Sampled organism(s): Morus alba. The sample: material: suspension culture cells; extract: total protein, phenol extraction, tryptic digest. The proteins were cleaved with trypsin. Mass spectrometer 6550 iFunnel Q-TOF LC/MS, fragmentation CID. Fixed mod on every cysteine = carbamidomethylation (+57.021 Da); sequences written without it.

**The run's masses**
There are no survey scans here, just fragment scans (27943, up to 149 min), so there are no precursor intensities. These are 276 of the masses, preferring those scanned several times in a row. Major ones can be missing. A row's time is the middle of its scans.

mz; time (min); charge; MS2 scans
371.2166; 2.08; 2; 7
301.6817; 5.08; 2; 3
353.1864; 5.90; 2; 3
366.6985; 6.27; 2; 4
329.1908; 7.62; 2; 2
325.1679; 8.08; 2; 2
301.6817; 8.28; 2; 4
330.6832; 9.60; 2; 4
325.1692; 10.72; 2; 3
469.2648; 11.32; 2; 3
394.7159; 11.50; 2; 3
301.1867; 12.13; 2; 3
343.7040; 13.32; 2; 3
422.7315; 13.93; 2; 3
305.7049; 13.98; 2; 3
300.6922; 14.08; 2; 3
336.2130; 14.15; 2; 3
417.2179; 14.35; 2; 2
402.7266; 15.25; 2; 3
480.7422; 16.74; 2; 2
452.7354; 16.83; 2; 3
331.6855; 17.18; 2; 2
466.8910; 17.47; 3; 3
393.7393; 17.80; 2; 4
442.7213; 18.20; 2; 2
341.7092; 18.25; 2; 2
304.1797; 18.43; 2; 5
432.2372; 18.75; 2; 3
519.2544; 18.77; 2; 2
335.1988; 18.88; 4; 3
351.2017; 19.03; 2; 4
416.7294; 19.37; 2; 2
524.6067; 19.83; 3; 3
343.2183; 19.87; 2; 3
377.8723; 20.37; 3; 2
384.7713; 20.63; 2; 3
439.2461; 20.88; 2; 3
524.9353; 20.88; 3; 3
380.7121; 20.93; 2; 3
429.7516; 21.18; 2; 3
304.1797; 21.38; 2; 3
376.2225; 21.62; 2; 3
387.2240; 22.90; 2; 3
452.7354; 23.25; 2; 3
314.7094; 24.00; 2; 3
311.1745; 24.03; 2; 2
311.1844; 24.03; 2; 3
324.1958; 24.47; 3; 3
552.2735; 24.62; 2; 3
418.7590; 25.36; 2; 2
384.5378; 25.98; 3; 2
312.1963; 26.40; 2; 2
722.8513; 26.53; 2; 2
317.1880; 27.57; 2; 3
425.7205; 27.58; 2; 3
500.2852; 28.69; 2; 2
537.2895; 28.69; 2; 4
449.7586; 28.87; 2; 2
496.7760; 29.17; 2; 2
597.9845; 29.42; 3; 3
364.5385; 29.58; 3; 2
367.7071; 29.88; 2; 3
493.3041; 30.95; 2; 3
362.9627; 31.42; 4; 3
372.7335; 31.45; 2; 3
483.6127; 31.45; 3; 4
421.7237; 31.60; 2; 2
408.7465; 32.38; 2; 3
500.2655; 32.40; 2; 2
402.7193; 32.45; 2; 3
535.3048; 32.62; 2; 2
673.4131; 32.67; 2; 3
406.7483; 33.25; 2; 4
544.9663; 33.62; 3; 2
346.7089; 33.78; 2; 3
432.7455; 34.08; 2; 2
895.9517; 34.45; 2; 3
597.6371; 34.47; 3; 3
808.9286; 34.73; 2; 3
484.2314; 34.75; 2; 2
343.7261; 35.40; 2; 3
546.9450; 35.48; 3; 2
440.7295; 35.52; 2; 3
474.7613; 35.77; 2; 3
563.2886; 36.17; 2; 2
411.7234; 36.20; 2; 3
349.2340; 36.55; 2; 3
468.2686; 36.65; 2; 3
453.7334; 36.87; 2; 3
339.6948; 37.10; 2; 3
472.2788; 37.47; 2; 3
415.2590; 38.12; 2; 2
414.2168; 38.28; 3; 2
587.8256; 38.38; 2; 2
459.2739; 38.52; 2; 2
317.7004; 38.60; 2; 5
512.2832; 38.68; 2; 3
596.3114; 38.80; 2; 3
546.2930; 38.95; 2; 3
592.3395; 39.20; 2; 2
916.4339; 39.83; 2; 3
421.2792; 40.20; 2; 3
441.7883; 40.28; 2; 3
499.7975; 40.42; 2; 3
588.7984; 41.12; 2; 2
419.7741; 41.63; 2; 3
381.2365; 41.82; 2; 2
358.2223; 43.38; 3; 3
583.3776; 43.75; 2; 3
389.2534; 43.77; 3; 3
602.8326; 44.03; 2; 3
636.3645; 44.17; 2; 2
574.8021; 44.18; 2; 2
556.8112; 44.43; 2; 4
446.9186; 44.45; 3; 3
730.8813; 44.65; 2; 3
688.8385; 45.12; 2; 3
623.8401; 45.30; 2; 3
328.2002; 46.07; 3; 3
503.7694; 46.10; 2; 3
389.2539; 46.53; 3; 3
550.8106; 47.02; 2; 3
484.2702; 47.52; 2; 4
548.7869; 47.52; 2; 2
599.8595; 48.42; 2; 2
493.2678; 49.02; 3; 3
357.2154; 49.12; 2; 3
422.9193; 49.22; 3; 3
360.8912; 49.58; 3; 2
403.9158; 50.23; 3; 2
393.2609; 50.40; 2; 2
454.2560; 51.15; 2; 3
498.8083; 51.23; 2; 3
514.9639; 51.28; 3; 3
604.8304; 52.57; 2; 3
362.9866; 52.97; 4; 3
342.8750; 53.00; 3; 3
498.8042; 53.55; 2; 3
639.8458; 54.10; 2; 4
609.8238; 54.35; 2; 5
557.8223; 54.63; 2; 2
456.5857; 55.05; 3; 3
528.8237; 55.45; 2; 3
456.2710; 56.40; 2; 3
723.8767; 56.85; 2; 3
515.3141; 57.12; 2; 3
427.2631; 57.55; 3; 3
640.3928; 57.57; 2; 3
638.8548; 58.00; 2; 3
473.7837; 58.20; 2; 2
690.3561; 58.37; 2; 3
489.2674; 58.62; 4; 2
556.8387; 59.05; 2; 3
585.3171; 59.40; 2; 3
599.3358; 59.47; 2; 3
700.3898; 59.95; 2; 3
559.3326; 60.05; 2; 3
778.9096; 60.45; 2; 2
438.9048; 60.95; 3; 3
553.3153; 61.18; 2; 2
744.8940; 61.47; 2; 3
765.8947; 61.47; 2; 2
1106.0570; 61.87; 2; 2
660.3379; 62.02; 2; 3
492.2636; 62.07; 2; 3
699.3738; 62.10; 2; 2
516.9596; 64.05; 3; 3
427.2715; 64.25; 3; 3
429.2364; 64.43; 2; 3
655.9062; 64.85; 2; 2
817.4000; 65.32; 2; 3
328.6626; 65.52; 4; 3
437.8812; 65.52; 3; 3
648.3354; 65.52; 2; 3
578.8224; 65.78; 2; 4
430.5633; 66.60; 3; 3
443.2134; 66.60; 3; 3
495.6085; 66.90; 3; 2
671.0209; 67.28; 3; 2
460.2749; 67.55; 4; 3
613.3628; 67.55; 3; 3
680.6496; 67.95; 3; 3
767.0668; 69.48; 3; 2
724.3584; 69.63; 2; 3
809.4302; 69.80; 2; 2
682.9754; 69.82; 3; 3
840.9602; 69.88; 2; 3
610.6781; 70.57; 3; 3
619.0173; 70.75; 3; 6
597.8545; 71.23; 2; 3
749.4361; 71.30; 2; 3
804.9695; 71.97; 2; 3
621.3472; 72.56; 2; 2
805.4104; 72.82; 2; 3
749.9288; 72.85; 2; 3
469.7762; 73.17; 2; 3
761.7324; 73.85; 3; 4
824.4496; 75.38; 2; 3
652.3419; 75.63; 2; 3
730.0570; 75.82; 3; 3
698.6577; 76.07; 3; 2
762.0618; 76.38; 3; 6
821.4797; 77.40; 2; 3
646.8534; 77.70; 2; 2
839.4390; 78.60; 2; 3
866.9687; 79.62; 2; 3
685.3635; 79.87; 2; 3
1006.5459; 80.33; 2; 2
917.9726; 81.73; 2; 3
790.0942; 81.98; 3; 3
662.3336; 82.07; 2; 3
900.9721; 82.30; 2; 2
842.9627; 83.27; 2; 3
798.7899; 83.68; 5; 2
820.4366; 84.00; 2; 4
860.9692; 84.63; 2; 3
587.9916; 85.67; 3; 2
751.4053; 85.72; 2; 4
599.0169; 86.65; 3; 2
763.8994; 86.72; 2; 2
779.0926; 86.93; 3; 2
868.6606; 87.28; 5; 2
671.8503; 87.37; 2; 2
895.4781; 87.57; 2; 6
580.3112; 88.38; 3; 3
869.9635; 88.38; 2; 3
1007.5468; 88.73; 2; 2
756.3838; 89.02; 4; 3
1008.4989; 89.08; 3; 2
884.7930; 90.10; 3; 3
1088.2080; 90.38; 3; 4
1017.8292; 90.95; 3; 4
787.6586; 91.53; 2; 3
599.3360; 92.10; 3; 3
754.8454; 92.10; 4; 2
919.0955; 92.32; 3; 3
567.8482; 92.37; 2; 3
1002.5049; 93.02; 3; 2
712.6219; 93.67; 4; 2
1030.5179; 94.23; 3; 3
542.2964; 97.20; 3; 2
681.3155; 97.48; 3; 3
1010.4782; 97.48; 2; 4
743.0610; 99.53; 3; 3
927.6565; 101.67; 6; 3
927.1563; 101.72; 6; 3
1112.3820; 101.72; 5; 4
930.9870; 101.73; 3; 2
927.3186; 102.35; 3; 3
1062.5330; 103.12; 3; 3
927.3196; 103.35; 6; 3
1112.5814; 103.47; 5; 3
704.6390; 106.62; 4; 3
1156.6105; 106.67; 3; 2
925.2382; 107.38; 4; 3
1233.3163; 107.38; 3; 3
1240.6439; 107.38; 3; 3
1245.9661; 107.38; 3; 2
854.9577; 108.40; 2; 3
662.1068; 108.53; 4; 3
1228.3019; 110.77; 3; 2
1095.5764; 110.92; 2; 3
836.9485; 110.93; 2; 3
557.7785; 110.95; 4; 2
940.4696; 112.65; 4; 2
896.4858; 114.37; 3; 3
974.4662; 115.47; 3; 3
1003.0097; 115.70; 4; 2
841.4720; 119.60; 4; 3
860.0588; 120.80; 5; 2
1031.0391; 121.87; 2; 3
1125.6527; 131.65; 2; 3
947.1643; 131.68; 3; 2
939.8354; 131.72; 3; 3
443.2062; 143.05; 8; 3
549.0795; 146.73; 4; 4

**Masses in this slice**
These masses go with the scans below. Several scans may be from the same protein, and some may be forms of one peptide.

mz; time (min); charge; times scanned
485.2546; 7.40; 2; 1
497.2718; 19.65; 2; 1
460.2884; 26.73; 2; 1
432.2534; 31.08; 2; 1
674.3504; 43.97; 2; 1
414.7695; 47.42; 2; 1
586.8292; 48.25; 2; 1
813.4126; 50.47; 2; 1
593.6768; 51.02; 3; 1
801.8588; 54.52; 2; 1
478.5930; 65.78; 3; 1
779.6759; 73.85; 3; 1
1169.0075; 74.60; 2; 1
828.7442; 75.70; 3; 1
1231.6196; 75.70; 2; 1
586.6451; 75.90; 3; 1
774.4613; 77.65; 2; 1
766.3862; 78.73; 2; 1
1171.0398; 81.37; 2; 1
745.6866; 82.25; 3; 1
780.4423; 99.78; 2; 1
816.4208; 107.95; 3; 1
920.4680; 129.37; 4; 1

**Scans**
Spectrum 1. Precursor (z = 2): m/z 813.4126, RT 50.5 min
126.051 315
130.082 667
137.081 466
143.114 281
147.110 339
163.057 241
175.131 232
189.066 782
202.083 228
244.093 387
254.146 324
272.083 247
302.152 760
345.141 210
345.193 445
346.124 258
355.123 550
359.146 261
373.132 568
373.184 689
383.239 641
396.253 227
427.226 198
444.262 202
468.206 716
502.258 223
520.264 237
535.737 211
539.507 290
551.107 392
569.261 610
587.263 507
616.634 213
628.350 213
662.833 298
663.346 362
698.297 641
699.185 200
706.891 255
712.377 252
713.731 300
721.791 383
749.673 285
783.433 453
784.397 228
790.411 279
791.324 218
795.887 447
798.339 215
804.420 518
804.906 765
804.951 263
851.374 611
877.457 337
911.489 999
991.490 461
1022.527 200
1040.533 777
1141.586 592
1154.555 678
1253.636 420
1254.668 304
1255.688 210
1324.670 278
Sequences that fit:
#1 GMLAVYNSLSEEGKK	near certain, 99%
From: Acetohydroxy-acid reductoisomerase (L484_004803, W9R9X3, Morus notabilis)
Fragment assignments: 189.066 = b2 | 804.906 = prec-NH3^2+ | 302.152 = b3 | 373.184 = b4 | 1154.555 = y10 | 569.261 = y10-NH3^2+ | 804.420 = prec-H2O^2+ | 991.490 = y9 | 345.193 = a4 | 1253.636 = y11 | 147.110 = y1 | 877.457 = y8 | 662.833 = y12^2+ | 790.411 = y7 | 1324.670 = y12

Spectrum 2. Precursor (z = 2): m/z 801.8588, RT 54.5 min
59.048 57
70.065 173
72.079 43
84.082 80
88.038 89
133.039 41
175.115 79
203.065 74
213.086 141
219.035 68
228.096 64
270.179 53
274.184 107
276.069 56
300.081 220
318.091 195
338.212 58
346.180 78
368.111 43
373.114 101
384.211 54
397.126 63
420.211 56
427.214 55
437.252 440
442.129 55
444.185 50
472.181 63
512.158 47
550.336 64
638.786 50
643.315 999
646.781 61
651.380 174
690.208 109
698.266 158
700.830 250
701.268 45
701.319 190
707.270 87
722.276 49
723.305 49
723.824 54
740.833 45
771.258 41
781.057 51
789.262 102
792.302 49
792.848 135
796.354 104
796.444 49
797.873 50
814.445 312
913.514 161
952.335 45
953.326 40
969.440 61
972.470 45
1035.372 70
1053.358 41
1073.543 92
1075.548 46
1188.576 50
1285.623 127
Sequences that fit:
#1 DSDPDCVYTIYVR	near certain, 99%
From: PLAT domain-containing protein (L484_003952, W9RJ27, Morus notabilis)
Fragment assignments: 643.315 = y10^2+ | 437.252 = y3 | 814.445 = y6 | 700.830 = y11^2+ | 300.081 = b3-H2O | 318.091 = b3 | 651.380 = y5 | 70.065 = immonium P | 913.514 = y7 | 213.086 = internal DP | 792.848 = prec-H2O^2+ | 1285.623 = y10 | 690.208 = b6 | 274.184 = y2 | 789.262 = b7 | 373.114 = internal PDC | 1073.543 = y8 | 88.038 = a1 | 203.065 = b2 | 1035.372 = b9-H2O | 550.336 = y4 | 1188.576 = y9 | 796.444 = y6-H2O | 512.158 = b5-H2O | 952.335 = b8 | 72.079 = immonium V | 771.258 = b7-H2O

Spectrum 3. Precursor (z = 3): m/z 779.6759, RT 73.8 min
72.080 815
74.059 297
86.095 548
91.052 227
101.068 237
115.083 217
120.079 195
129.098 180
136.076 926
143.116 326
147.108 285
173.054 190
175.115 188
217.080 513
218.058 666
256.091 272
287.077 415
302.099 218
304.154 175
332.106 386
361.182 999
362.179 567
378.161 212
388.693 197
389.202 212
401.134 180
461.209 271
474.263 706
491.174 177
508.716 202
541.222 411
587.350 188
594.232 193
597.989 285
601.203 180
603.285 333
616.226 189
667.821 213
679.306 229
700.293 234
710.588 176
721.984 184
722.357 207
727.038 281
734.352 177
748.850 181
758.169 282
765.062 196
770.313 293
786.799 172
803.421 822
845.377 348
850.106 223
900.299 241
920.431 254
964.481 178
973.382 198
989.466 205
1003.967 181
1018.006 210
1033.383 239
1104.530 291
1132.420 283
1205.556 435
Sequences that fit:
#1 GCCLTYDYVTDDATDLLGER	near certain, 99%
From: Glycine-rich protein (L484_021067, W9R1K2, Morus notabilis)
Fragment assignments: 361.182 = y3 | 136.076 = immonium Y | 803.421 = y7 | 72.080 = immonium V | 474.263 = y4 | 218.058 = b2 | 86.095 = immonium L/I | 1205.556 = y11 | 332.106 = internal TDD | 603.285 = y11^2+ | 74.059 = immonium T | 1104.530 = y10 | 1033.383 = b8 | 302.099 = internal DDA | 587.350 = y5 | 734.352 = y13^2+ | 491.174 = b4

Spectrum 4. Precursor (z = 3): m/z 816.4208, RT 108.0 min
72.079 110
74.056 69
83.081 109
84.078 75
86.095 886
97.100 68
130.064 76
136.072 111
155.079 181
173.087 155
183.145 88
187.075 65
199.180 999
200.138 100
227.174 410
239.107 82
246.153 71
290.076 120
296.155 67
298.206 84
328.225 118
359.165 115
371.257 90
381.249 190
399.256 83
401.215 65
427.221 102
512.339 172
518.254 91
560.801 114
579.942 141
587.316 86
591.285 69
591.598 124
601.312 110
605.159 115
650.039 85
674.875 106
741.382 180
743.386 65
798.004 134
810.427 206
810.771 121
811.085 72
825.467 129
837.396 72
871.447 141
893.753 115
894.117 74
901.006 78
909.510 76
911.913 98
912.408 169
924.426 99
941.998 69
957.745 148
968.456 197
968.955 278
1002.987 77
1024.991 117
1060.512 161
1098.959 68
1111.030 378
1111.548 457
Sequences that fit:
#1 LLTALICEYLEWAQLNHTMK	very likely, 90%
From: FGFR1 oncogene partner (L484_017238, W9RFJ1, Morus notabilis)
Fragment assignments: 199.180 = a2 | 86.095 = immonium L/I | 1111.548 = y9-NH3 | 227.174 = b2 | 1111.030 = y18^2+ | 968.955 = y15^2+ isotope | 810.427 = prec-H2O^3+ | 968.456 = y15^2+ | 381.249 = b4-H2O | 512.339 = b5 | 912.408 = y14^2+ isotope | 1060.512 = y17^2+ | 871.447 = y7 | 328.225 = b3 | 1024.991 = y16^2+ | 427.221 = y7-H2O^2+ | 911.913 = y14^2+ | 399.256 = b4 | 743.386 = y6

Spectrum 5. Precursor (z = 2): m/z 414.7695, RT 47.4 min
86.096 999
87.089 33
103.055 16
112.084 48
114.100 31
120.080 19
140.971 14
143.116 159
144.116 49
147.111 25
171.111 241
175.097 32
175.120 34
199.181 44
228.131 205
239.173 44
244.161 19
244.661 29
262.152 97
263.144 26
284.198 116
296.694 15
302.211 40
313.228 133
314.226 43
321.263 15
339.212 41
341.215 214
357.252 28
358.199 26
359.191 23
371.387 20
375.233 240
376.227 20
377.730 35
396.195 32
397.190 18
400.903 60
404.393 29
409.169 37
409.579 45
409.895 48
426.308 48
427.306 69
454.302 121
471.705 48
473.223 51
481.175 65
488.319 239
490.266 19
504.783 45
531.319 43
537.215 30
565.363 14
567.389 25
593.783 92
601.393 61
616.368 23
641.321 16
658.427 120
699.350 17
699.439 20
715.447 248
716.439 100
Sequences that fit:
#1 LGGLLISR	near certain, 99%
From: Glycine-rich protein (L484_021067, W9R1K2, Morus notabilis)
Fragment assignments: 86.096 = immonium L/I | 715.447 = y7 | 171.111 = b2 | 375.233 = y3 | 488.319 = y4 | 341.215 = b4 | 228.131 = b3 | 143.116 = a2 | 454.302 = b5 | 658.427 = y6 | 284.198 = internal GLL | 262.152 = y2 | 601.393 = y5 | 426.308 = a5 | 175.120 = y1 | 244.661 = y4^2+ | 567.389 = b6

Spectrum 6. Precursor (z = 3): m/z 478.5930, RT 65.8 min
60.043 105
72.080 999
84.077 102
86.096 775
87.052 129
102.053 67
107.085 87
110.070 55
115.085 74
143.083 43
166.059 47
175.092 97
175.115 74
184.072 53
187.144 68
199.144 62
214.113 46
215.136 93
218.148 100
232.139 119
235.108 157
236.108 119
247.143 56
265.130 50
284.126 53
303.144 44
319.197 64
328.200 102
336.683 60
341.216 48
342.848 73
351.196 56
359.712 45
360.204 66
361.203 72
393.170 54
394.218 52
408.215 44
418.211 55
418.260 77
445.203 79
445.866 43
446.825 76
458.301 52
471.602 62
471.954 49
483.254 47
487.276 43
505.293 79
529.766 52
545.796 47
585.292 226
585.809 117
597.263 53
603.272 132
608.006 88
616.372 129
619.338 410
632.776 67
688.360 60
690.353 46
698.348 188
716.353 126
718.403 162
Sequences that fit:
#1 GPEFATIVNSVTAK	near certain, 99%
From: Triosephosphate isomerase (L484_024951, W9R6S4, Morus notabilis)
Fragment assignments: 72.080 = immonium V | 86.096 = immonium L/I | 619.338 = y6 | 698.348 = b7-H2O | 718.403 = y7 | 603.272 = b6 | 716.353 = b7 | 60.043 = immonium S | 218.148 = y2 | 215.136 = internal TI | 505.293 = y5 | 445.203 = internal PEFA | 418.260 = y4 | 187.144 = internal TI-CO | 102.053 = immonium E | 319.197 = y3 | 688.360 = a7 | 351.196 = y7-NH3^2+ | 284.126 = b3 | 359.712 = y7^2+ | 487.276 = y5-H2O

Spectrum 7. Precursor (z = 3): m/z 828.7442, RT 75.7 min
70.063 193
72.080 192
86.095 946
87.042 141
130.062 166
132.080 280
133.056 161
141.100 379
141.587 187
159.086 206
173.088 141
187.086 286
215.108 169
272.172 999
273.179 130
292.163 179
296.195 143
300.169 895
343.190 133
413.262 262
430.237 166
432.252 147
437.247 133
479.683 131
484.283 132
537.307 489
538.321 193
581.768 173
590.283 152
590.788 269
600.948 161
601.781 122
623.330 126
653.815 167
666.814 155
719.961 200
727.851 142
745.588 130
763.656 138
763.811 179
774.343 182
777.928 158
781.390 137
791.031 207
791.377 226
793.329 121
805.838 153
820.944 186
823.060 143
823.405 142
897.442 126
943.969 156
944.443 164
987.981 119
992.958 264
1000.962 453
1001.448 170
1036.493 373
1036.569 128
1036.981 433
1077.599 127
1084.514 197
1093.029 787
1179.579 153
Sequences that fit: none found

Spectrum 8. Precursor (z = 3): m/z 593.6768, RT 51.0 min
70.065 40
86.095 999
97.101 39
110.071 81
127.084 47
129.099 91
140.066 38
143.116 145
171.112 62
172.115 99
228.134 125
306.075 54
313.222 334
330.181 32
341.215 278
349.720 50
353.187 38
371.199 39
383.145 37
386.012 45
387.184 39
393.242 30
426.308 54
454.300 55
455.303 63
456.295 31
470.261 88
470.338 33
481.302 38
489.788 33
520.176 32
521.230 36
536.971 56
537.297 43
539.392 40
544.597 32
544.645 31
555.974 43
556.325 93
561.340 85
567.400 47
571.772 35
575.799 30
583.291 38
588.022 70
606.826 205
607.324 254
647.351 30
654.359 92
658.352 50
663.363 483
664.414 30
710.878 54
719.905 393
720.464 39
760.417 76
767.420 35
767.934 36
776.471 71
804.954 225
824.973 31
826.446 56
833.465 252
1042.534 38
Compared with scan 5, the neutral mass is about 950.48 Da heavier. Shared peaks include scan 5's b2, b3, b4 and b5. Moved by the same mass, divided by the ion's charge: scan 5's y4^2+ to 719.905 (y13^2+ here).
Sequences that fit:
#1 LGGLLISRPVDSSLSHK	near certain, 99%
From: Glycine-rich protein (L484_021067, W9R1K2, Morus notabilis)
Fragment assignments: 86.095 = immonium L/I | 663.363 = y12^2+ | 719.905 = y13^2+ | 313.222 = a4 | 341.215 = b4 | 607.324 = y11^2+ isotope | 833.465 = y16^2+ | 804.954 = y15^2+ | 606.826 = y11^2+ | 143.116 = a2 | 228.134 = b3 | 654.359 = y12-H2O^2+ | 561.340 = b11^2+ | 110.071 = immonium H | 171.112 = b2 | 536.971 = y15^3+ | 454.300 = b5 | 426.308 = a5 | 658.352 = y6 | 70.065 = immonium P | 371.199 = y3 | 353.187 = y3-H2O | 767.934 = y14-NH3^2+

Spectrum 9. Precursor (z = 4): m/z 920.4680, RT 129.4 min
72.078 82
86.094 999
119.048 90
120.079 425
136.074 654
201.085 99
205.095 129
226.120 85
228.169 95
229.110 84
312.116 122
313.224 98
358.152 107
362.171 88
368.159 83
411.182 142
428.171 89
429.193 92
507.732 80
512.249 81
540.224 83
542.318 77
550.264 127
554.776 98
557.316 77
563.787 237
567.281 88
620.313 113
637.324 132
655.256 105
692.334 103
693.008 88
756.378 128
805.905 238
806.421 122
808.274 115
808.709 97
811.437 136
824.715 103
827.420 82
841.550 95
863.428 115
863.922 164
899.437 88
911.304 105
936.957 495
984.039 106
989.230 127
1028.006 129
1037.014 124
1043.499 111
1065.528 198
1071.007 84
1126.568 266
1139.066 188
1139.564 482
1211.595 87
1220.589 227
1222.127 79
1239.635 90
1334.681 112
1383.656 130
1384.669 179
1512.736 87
Sequences that fit:
#1 EAEVEDLLNLLYFGSLFDVKPQSDFTSTMLTR	very likely, 90%
From: Glycine-rich protein (L484_021067, W9R1K2, Morus notabilis)
Fragment assignments: 86.094 = immonium L/I | 136.074 = immonium Y | 936.957 = y16^2+ | 1139.564 = b20-H2O^2+ | 120.079 = immonium F | 1126.568 = b10 | 805.905 = y14^2+ | 1220.589 = y21^2+ | 1065.528 = y19^2+ | 1139.066 = y20^2+ | 1384.669 = y12 isotope | 863.922 = y15^2+ isotope | 411.182 = b4-H2O | 1383.656 = y12 | 1028.006 = y18-H2O^2+ | 205.095 = internal FG | 756.378 = y13^2+ | 1037.014 = y18^2+ | 312.116 = b3-H2O | 863.428 = y15^2+ | 655.256 = b6-H2O | 692.334 = y12^2+ | 201.085 = b2 | 228.169 = internal VK | 429.193 = b4 | 1239.635 = b11 | 362.171 = internal FDV | 899.437 = b8 | 1211.595 = y21-H2O^2+ | 226.120 = internal PQ | 368.159 = internal YFG | 540.224 = b5-H2O | 72.078 = immonium V

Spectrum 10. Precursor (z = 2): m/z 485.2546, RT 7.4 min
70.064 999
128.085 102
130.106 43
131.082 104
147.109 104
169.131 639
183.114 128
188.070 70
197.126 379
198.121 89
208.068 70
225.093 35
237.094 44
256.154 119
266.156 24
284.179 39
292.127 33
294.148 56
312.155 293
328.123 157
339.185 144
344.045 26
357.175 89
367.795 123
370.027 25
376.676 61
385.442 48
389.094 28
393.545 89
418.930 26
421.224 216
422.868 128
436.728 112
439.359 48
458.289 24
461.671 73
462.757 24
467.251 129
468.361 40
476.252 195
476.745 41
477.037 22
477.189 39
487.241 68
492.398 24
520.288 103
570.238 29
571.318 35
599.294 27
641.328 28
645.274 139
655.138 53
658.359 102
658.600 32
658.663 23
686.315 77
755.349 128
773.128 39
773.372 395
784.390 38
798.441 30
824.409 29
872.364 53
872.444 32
Sequences that fit:
#1 PVDSSLSHK	very likely, 95%
From: Glycine-rich protein (L484_021067, W9R1K2, Morus notabilis)
Fragment assignments: 70.064 = immonium P | 169.131 = a2 | 773.372 = y7 | 197.126 = b2 | 312.155 = b3 | 476.252 = prec-H2O^2+ | 436.728 = y8^2+ | 658.359 = y6 | 294.148 = b3-H2O | 476.745 = prec-NH3^2+ | 571.318 = y5 | 872.444 = y8 | 641.328 = y6-NH3 | 599.294 = b6

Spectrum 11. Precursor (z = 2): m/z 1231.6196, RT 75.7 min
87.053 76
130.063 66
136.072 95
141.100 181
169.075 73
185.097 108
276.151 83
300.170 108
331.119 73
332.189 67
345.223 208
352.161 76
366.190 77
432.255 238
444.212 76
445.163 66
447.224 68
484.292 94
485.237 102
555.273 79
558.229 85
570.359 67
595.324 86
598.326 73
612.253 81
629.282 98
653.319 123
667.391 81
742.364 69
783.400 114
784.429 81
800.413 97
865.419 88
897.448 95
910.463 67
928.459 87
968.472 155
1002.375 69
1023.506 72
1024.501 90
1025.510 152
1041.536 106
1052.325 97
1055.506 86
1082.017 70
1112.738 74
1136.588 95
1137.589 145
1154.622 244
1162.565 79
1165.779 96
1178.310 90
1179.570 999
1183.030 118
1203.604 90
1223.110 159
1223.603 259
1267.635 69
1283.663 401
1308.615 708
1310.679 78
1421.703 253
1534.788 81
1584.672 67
Sequences that fit:
#1 LWLANSDQLIEPNANSTYSGLR	near certain, 99%
From: Glycine-rich protein (L484_021067, W9R1K2, Morus notabilis)
Fragment assignments: 1179.570 = y11 | 1308.615 = y12 | 1283.663 = b11 | 1223.603 = prec-NH3^2+ isotope | 1421.703 = y13 | 1154.622 = b10 | 432.255 = y4 | 345.223 = y3 | 1223.110 = prec-NH3^2+ | 968.472 = y9 | 1025.510 = y19^2+ | 1137.589 = b10-NH3 | 783.400 = y7 | 300.170 = b2 | 1041.536 = b9 | 1136.588 = b10-H2O | 897.448 = y8 | 484.292 = b4 | 1024.501 = b9-NH3 | 928.459 = b8 | 595.324 = y5 | 1534.788 = y14 | 1162.565 = y11-NH3 | 444.212 = internal SDQL | 598.326 = b5 | 1023.506 = b9-H2O | 1082.017 = y20^2+

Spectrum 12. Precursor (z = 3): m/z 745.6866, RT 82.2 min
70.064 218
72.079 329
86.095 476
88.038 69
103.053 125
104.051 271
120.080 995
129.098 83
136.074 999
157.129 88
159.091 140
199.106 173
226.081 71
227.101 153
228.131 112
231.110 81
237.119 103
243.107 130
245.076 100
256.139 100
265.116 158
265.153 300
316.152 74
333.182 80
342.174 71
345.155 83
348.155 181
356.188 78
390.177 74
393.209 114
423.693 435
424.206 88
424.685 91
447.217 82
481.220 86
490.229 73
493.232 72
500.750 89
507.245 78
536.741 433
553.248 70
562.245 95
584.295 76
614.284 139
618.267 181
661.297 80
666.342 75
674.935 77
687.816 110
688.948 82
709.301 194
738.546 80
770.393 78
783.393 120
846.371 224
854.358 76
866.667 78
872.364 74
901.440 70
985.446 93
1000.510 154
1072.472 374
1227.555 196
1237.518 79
Sequences that fit:
#1 INNLEVSMVYPEPWCMPR	very likely, 90%
From: monodehydroascorbate reductase (NADH) (L484_013778, W9QI51, Morus notabilis)
Fragment assignments: 136.074 = immonium Y | 86.095 = immonium L/I | 423.693 = y6^2+ | 536.741 = y8^2+ | 1072.472 = y8 | 72.079 = immonium V | 104.051 = immonium M | 846.371 = y6 | 70.064 = immonium P | 618.267 = y9^2+ | 199.106 = internal PE-CO | 1000.510 = b9 | 227.101 = internal PE | 159.091 = immonium W | 228.131 = b2 | 770.393 = b7 | 584.295 = b5 | 666.342 = b6-NH3 | 342.174 = b3 | 901.440 = b8

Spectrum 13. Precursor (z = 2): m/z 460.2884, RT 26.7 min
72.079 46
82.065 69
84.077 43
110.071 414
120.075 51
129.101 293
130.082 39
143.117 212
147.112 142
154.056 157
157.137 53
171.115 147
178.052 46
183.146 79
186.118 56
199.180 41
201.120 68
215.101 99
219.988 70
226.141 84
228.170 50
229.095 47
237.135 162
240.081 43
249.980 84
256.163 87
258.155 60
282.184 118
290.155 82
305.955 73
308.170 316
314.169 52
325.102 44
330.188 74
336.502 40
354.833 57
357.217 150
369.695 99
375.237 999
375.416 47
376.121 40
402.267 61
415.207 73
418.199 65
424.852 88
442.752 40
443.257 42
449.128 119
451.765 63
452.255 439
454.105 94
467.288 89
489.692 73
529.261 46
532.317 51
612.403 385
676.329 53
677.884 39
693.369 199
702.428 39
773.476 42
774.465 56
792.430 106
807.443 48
Sequences that fit:
#1 AVHPIALAK	very likely, 95%
From: dihydropyrimidine dehydrogenase (NADP(+)) (L484_019329, W9RAZ6, Morus notabilis)
Fragment assignments: 375.237 = y7^2+ | 110.071 = immonium H | 612.403 = y6 | 308.170 = b3 | 129.101 = y1-H2O | 143.117 = a2 | 171.115 = b2 | 147.112 = y1 | 256.163 = internal ALA | 201.120 = y2-NH3 | 402.267 = y4 | 72.079 = immonium V | 773.476 = b8 | 702.428 = b7

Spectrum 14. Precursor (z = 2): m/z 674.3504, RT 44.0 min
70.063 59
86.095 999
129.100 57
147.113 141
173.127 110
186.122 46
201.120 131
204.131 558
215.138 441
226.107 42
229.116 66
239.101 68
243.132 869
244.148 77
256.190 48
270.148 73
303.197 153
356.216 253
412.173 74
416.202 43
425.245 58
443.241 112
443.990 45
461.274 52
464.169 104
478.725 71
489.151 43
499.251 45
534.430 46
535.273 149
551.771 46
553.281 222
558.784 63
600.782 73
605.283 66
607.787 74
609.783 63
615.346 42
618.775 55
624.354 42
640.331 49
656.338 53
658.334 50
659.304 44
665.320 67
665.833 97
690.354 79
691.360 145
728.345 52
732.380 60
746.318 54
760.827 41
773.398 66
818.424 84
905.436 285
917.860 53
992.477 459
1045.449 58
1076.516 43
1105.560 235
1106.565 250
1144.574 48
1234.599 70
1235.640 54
Sequences that fit: none found

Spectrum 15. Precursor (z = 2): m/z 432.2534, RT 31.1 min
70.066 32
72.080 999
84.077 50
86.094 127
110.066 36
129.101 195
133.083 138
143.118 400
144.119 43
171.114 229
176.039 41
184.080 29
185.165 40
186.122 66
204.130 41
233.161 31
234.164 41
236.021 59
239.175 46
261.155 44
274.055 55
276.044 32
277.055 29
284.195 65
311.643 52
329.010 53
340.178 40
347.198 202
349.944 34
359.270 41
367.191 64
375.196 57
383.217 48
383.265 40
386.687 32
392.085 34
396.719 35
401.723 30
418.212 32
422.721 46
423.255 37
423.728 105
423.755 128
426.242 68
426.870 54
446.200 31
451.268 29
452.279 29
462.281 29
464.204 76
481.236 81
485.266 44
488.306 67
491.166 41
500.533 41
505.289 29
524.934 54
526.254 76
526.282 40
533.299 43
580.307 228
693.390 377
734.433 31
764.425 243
Sequences that fit:
#1 VALVNYGK	near certain, 99%
From: 60S ribosomal protein L14-2 (L484_005925, W9RES9, Morus notabilis)
Fragment assignments: 72.080 = immonium V | 143.118 = a2 | 693.390 = y6 | 764.425 = y7 | 171.114 = b2 | 580.307 = y5 | 347.198 = y6^2+ | 129.101 = y1-H2O | 86.094 = immonium L/I | 481.236 = y4 | 464.204 = y4-NH3 | 186.122 = y2-H2O | 284.195 = b3 | 367.191 = y3 | 204.130 = y2 | 383.265 = b4

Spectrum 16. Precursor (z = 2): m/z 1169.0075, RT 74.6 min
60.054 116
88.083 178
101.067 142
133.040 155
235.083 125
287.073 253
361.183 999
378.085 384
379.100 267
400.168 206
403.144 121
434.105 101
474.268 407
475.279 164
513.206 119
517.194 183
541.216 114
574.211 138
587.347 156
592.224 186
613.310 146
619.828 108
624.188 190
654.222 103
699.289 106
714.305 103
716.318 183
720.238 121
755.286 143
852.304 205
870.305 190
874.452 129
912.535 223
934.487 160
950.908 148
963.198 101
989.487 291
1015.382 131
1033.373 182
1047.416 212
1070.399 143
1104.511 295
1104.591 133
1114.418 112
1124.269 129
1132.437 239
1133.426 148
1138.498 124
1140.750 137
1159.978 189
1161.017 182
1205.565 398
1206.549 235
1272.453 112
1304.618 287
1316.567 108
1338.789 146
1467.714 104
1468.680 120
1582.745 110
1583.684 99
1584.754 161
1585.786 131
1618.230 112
The same neutral mass as scan 3, in a different charge state. Recurring here: that scan's b8, y3, y4, y5, y10 and y11.
Sequences that fit:
#1 GCCLTYDYVTDDATDLLGER	near certain, 99%
From: Glycine-rich protein (L484_021067, W9R1K2, Morus notabilis)
Fragment assignments: 361.183 = y3 | 474.268 = y4 | 1205.565 = y11 | 378.085 = b3 | 1104.511 = y10 | 989.487 = y9 | 1304.618 = y12 | 1132.437 = b9 | 852.304 = b7-H2O | 870.305 = b7 | 1159.978 = prec-H2O^2+ | 592.224 = b5 | 1033.373 = b8 | 587.347 = y5 | 755.286 = b6 | 574.211 = b5-H2O | 1015.382 = b8-H2O | 874.452 = y8 | 403.144 = internal TDDA | 1114.418 = b9-H2O | 1582.745 = y14 | 1467.714 = y13

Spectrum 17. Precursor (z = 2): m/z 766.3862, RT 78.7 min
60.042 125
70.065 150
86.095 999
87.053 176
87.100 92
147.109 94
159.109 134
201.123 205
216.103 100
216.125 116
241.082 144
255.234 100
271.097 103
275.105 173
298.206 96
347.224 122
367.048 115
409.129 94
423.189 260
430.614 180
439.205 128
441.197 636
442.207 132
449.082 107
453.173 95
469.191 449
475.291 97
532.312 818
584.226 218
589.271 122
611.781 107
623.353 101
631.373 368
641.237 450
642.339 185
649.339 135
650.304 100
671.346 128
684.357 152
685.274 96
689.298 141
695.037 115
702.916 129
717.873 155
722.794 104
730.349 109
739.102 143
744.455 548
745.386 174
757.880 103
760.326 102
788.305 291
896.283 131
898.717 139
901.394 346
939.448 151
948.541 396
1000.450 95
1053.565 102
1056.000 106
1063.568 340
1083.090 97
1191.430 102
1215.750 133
Sequences that fit:
#1 (pyro)-QEDIDGFLVGGASLK	near certain, 99%
From: Triosephosphate isomerase (L484_024951, W9R6S4, Morus notabilis)
Fragment assignments: 86.095 = immonium L/I | 532.312 = y6 | 441.197 = a4 | 744.455 = y8 | 641.237 = b6 | 469.191 = b4 | 948.541 = y10 | 631.373 = y7 | 901.394 = b8 | 1063.568 = y11 | 788.305 = b7 | 584.226 = b5 | 201.123 = internal SL | 241.082 = b2 | 347.224 = y3 | 757.880 = prec-NH3^2+ | 475.291 = y5 | 1000.450 = b9 | 147.109 = y1 | 87.100 = immonium L/I isotope

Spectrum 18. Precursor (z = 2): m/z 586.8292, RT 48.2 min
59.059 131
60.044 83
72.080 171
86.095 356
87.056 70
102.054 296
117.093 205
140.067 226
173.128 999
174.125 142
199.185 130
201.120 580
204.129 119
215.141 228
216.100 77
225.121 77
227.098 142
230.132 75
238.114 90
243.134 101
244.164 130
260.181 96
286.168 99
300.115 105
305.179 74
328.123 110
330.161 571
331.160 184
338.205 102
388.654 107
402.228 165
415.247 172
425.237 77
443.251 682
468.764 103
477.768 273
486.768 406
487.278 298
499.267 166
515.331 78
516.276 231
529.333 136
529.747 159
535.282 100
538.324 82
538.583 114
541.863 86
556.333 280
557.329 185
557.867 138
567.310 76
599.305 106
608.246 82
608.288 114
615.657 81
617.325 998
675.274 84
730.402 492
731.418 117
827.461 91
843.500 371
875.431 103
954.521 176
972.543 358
Sequences that fit:
#1 SLELLTNPSAK	near certain, 99%
From: Vacuolar protein sorting-associated protein VTA1-like protein (L484_012446, W9R0Y5, Morus notabilis)
Fragment assignments: 173.128 = a2 | 617.325 = y6 | 443.251 = b4 | 201.120 = b2 | 330.161 = b3 | 730.402 = y7 | 486.768 = y9^2+ | 843.500 = y8 | 972.543 = y9 | 86.095 = immonium L/I | 102.054 = immonium E | 556.333 = b5 | 477.768 = y9-H2O^2+ | 516.276 = y5 | 954.521 = y9-H2O | 402.228 = y4 | 599.305 = y6-H2O | 243.134 = internal LE | 60.044 = a1 | 538.324 = b5-H2O | 425.237 = b4-H2O | 225.121 = internal LE-H2O | 305.179 = y3 | 87.056 = immonium N

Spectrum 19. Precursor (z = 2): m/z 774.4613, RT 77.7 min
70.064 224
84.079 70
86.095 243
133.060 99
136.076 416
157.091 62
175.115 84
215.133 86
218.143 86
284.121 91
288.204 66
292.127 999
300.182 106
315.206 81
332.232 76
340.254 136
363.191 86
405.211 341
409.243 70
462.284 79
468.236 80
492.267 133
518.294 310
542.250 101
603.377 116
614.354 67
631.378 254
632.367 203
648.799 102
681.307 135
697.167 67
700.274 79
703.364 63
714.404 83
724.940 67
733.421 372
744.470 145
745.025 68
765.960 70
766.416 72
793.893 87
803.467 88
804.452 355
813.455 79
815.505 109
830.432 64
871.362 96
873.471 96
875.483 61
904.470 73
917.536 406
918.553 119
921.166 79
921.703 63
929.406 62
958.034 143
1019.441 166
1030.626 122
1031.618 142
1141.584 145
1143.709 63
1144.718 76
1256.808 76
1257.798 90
Sequences that fit:
#1 YQILIIATGSTVIR	near certain, 99%
From: monodehydroascorbate reductase (NADH) (L484_013778, W9QI51, Morus notabilis)
Fragment assignments: 292.127 = b2 | 136.076 = immonium Y | 917.536 = y9 | 733.421 = y7 | 804.452 = y8 | 405.211 = b3 | 518.294 = b4 | 631.378 = b5 | 86.095 = immonium L/I | 632.367 = y6 | 744.470 = b6 | 1030.626 = y10 | 815.505 = b7 | 175.115 = y1 | 1256.808 = y12 | 1144.718 = y11 isotope | 765.960 = prec-NH3^2+ | 614.354 = b5-NH3 | 288.204 = y2 | 1143.709 = y11

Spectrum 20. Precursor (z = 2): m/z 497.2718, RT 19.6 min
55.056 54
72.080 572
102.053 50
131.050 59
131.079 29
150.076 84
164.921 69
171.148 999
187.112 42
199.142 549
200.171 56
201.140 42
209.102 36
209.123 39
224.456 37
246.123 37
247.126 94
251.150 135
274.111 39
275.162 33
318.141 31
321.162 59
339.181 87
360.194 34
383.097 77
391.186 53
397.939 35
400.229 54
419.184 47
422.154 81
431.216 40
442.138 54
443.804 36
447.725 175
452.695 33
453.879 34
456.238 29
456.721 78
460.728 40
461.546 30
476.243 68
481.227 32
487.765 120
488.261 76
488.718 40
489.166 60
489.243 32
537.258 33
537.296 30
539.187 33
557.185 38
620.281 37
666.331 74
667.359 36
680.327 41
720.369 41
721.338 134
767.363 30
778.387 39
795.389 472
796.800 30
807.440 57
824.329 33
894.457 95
Sequences that fit: no confident match

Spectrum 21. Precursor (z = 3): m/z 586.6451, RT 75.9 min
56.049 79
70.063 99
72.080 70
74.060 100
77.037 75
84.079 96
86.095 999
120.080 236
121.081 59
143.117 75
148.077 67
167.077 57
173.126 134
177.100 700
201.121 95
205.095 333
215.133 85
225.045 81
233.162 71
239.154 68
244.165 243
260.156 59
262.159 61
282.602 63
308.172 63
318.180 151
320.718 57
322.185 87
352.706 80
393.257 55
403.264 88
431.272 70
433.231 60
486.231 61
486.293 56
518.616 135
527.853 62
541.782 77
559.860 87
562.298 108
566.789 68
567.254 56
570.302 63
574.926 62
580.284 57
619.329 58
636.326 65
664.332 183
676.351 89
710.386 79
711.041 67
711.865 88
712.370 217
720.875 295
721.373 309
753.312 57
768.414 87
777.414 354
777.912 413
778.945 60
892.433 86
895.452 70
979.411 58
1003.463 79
Sequences that fit:
#1 GFLLGHLQSEGLDFPK	near certain, 99%
From: Acetohydroxy-acid reductoisomerase (L484_004803, W9R9X3, Morus notabilis)
Fragment assignments: 86.095 = immonium L/I | 177.100 = a2 | 777.912 = y14^2+ isotope | 777.414 = y14^2+ | 205.095 = b2 | 721.373 = y13^2+ isotope | 720.875 = y13^2+ | 244.165 = y2 | 120.080 = immonium F | 712.370 = y13-NH3^2+ | 664.332 = y12^2+ | 318.180 = b3 | 518.616 = y14^3+ | 74.060 = y1^2+ | 70.063 = immonium P | 84.079 = immonium K-NH3 | 711.865 = y13-H2O^2+ | 768.414 = y14-H2O^2+ | 892.433 = y8 | 1003.463 = y9-NH3 | 541.782 = b10^2+ | 570.302 = b11^2+ | 308.172 = internal LGH | 121.081 = immonium F isotope

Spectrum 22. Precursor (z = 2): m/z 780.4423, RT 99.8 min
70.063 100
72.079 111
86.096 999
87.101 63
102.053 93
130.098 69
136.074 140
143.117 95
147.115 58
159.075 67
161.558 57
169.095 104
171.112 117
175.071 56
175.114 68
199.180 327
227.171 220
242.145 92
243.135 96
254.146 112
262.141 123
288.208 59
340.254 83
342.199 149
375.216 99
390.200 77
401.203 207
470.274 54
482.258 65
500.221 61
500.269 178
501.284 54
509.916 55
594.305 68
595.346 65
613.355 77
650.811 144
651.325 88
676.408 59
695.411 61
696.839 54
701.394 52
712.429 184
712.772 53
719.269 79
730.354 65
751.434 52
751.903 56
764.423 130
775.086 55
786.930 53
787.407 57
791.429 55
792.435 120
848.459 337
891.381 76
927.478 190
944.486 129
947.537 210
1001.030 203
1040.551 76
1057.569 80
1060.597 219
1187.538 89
Sequences that fit:
#1 ASLEVLVGDLQFLR	near certain, 99%
From: Prefoldin subunit 3 (L484_002785, W9RUV8, Morus notabilis)
Fragment assignments: 86.096 = immonium L/I | 848.459 = y7 | 1060.597 = y9 | 947.537 = y8 | 401.203 = b4 | 712.429 = b7 | 500.269 = b5 | 342.199 = internal LEV | 254.146 = b3-H2O | 72.079 = immonium V | 243.135 = internal LE | 102.053 = immonium E | 613.355 = b6 | 159.075 = b2 | 482.258 = b5-H2O | 595.346 = b6-H2O | 87.101 = immonium L/I isotope | 676.408 = y5 | 288.208 = y2 | 791.429 = y6 | 751.434 = b8-H2O

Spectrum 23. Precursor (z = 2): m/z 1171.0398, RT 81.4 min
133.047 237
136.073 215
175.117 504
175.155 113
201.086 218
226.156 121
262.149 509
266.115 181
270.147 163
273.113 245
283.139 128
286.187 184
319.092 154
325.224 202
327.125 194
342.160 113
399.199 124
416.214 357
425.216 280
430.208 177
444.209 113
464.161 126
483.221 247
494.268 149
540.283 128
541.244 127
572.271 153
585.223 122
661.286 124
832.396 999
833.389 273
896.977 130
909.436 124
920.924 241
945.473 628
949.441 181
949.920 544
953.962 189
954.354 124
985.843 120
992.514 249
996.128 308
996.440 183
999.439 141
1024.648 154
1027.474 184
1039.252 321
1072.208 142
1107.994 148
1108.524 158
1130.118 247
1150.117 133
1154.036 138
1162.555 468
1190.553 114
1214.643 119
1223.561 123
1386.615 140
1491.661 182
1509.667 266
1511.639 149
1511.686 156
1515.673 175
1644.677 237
Sequences that fit:
#1 ASEGVGPVEEYDYLPYFYSR	near certain, 98%
From: monodehydroascorbate reductase (NADH) (L484_013778, W9QI51, Morus notabilis)
Fragment assignments: 832.396 = y6 | 945.473 = y7 | 262.149 = y2 | 175.117 = y1 | 416.214 = a5 | 425.216 = y3 | 1509.667 = b14 | 483.221 = b6-H2O | 920.924 = y14^2+ | 136.073 = immonium Y | 327.125 = b4-H2O | 1027.474 = y17^2+ | 1491.661 = b14-H2O | 949.441 = y15^2+ | 1515.673 = y11 | 1108.524 = y8 | 572.271 = y4 | 1386.615 = y10 | 1223.561 = y9 | 444.209 = b5

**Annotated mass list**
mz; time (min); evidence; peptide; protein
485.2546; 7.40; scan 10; PVDSSLSHK; Glycine-rich protein (W9R1K2)
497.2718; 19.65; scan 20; no label; -
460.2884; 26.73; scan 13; AVHPIALAK; dihydropyrimidine dehydrogenase (NADP(+)) (W9RAZ6)
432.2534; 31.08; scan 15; VALVNYGK; 60S ribosomal protein L14-2 (W9RES9)
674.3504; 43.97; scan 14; no label; -
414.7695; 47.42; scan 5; LGGLLISR; Glycine-rich protein (W9R1K2)
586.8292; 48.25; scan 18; SLELLTNPSAK; Vacuolar protein sorting-associated protein VTA1-like protein (W9R0Y5)
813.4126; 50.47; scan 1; GMLAVYNSLSEEGKK; Acetohydroxy-acid reductoisomerase (W9R9X3)
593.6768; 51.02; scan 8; LGGLLISRPVDSSLSHK; Glycine-rich protein (W9R1K2)
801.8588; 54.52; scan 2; DSDPDCVYTIYVR; PLAT domain-containing protein (W9RJ27)
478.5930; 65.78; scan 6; GPEFATIVNSVTAK; Triosephosphate isomerase (W9R6S4)
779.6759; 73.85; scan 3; GCCLTYDYVTDDATDLLGER; Glycine-rich protein (W9R1K2)
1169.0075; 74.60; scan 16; GCCLTYDYVTDDATDLLGER; Glycine-rich protein (W9R1K2)
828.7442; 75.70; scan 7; no label; -
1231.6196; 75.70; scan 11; LWLANSDQLIEPNANSTYSGLR; Glycine-rich protein (W9R1K2)
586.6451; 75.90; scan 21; GFLLGHLQSEGLDFPK; Acetohydroxy-acid reductoisomerase (W9R9X3)
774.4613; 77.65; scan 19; YQILIIATGSTVIR; monodehydroascorbate reductase (NADH) (W9QI51)
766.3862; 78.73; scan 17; (pyro)-QEDIDGFLVGGASLK; Triosephosphate isomerase (W9R6S4)
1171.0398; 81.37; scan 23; ASEGVGPVEEYDYLPYFYSR; monodehydroascorbate reductase (NADH) (W9QI51)
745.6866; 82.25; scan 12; INNLEVSMVYPEPWCMPR; monodehydroascorbate reductase (NADH) (W9QI51)
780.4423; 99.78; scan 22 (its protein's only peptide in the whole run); ASLEVLVGDLQFLR; Prefoldin subunit 3 (W9RUV8) (rests on one peptide)
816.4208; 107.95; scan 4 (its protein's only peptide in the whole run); LLTALICEYLEWAQLNHTMK; FGFR1 oncogene partner (W9RFJ1) (rests on one peptide)
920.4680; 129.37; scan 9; EAEVEDLLNLLYFGSLFDVKPQSDFTSTMLTR; Glycine-rich protein (W9R1K2)

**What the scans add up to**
- Scans 1 and 21: 2 peptides of Acetohydroxy-acid reductoisomerase (L484_004803, W9R9X3, Morus notabilis). These scans cover residues 213-228 and 354-368 of its 427 residues.
- Scans 3, 5, 8, 9, 10, 11 and 16: 6 peptides of Glycine-rich protein (L484_021067, W9R1K2, Morus notabilis). These scans cover residues 113-144, 149-168, 176-192 and 204-225 of its 458 residues.
- Scans 6 and 17: 2 peptides of Triosephosphate isomerase (L484_024951, W9R6S4, Morus notabilis). These scans cover residues 292-320 of its 324 residues.
- Scans 12, 19 and 23: 3 peptides of monodehydroascorbate reductase (NADH) (L484_013778, W9QI51, Morus notabilis). These scans cover residues 115-128, 184-201 and 331-350 of its 462 residues.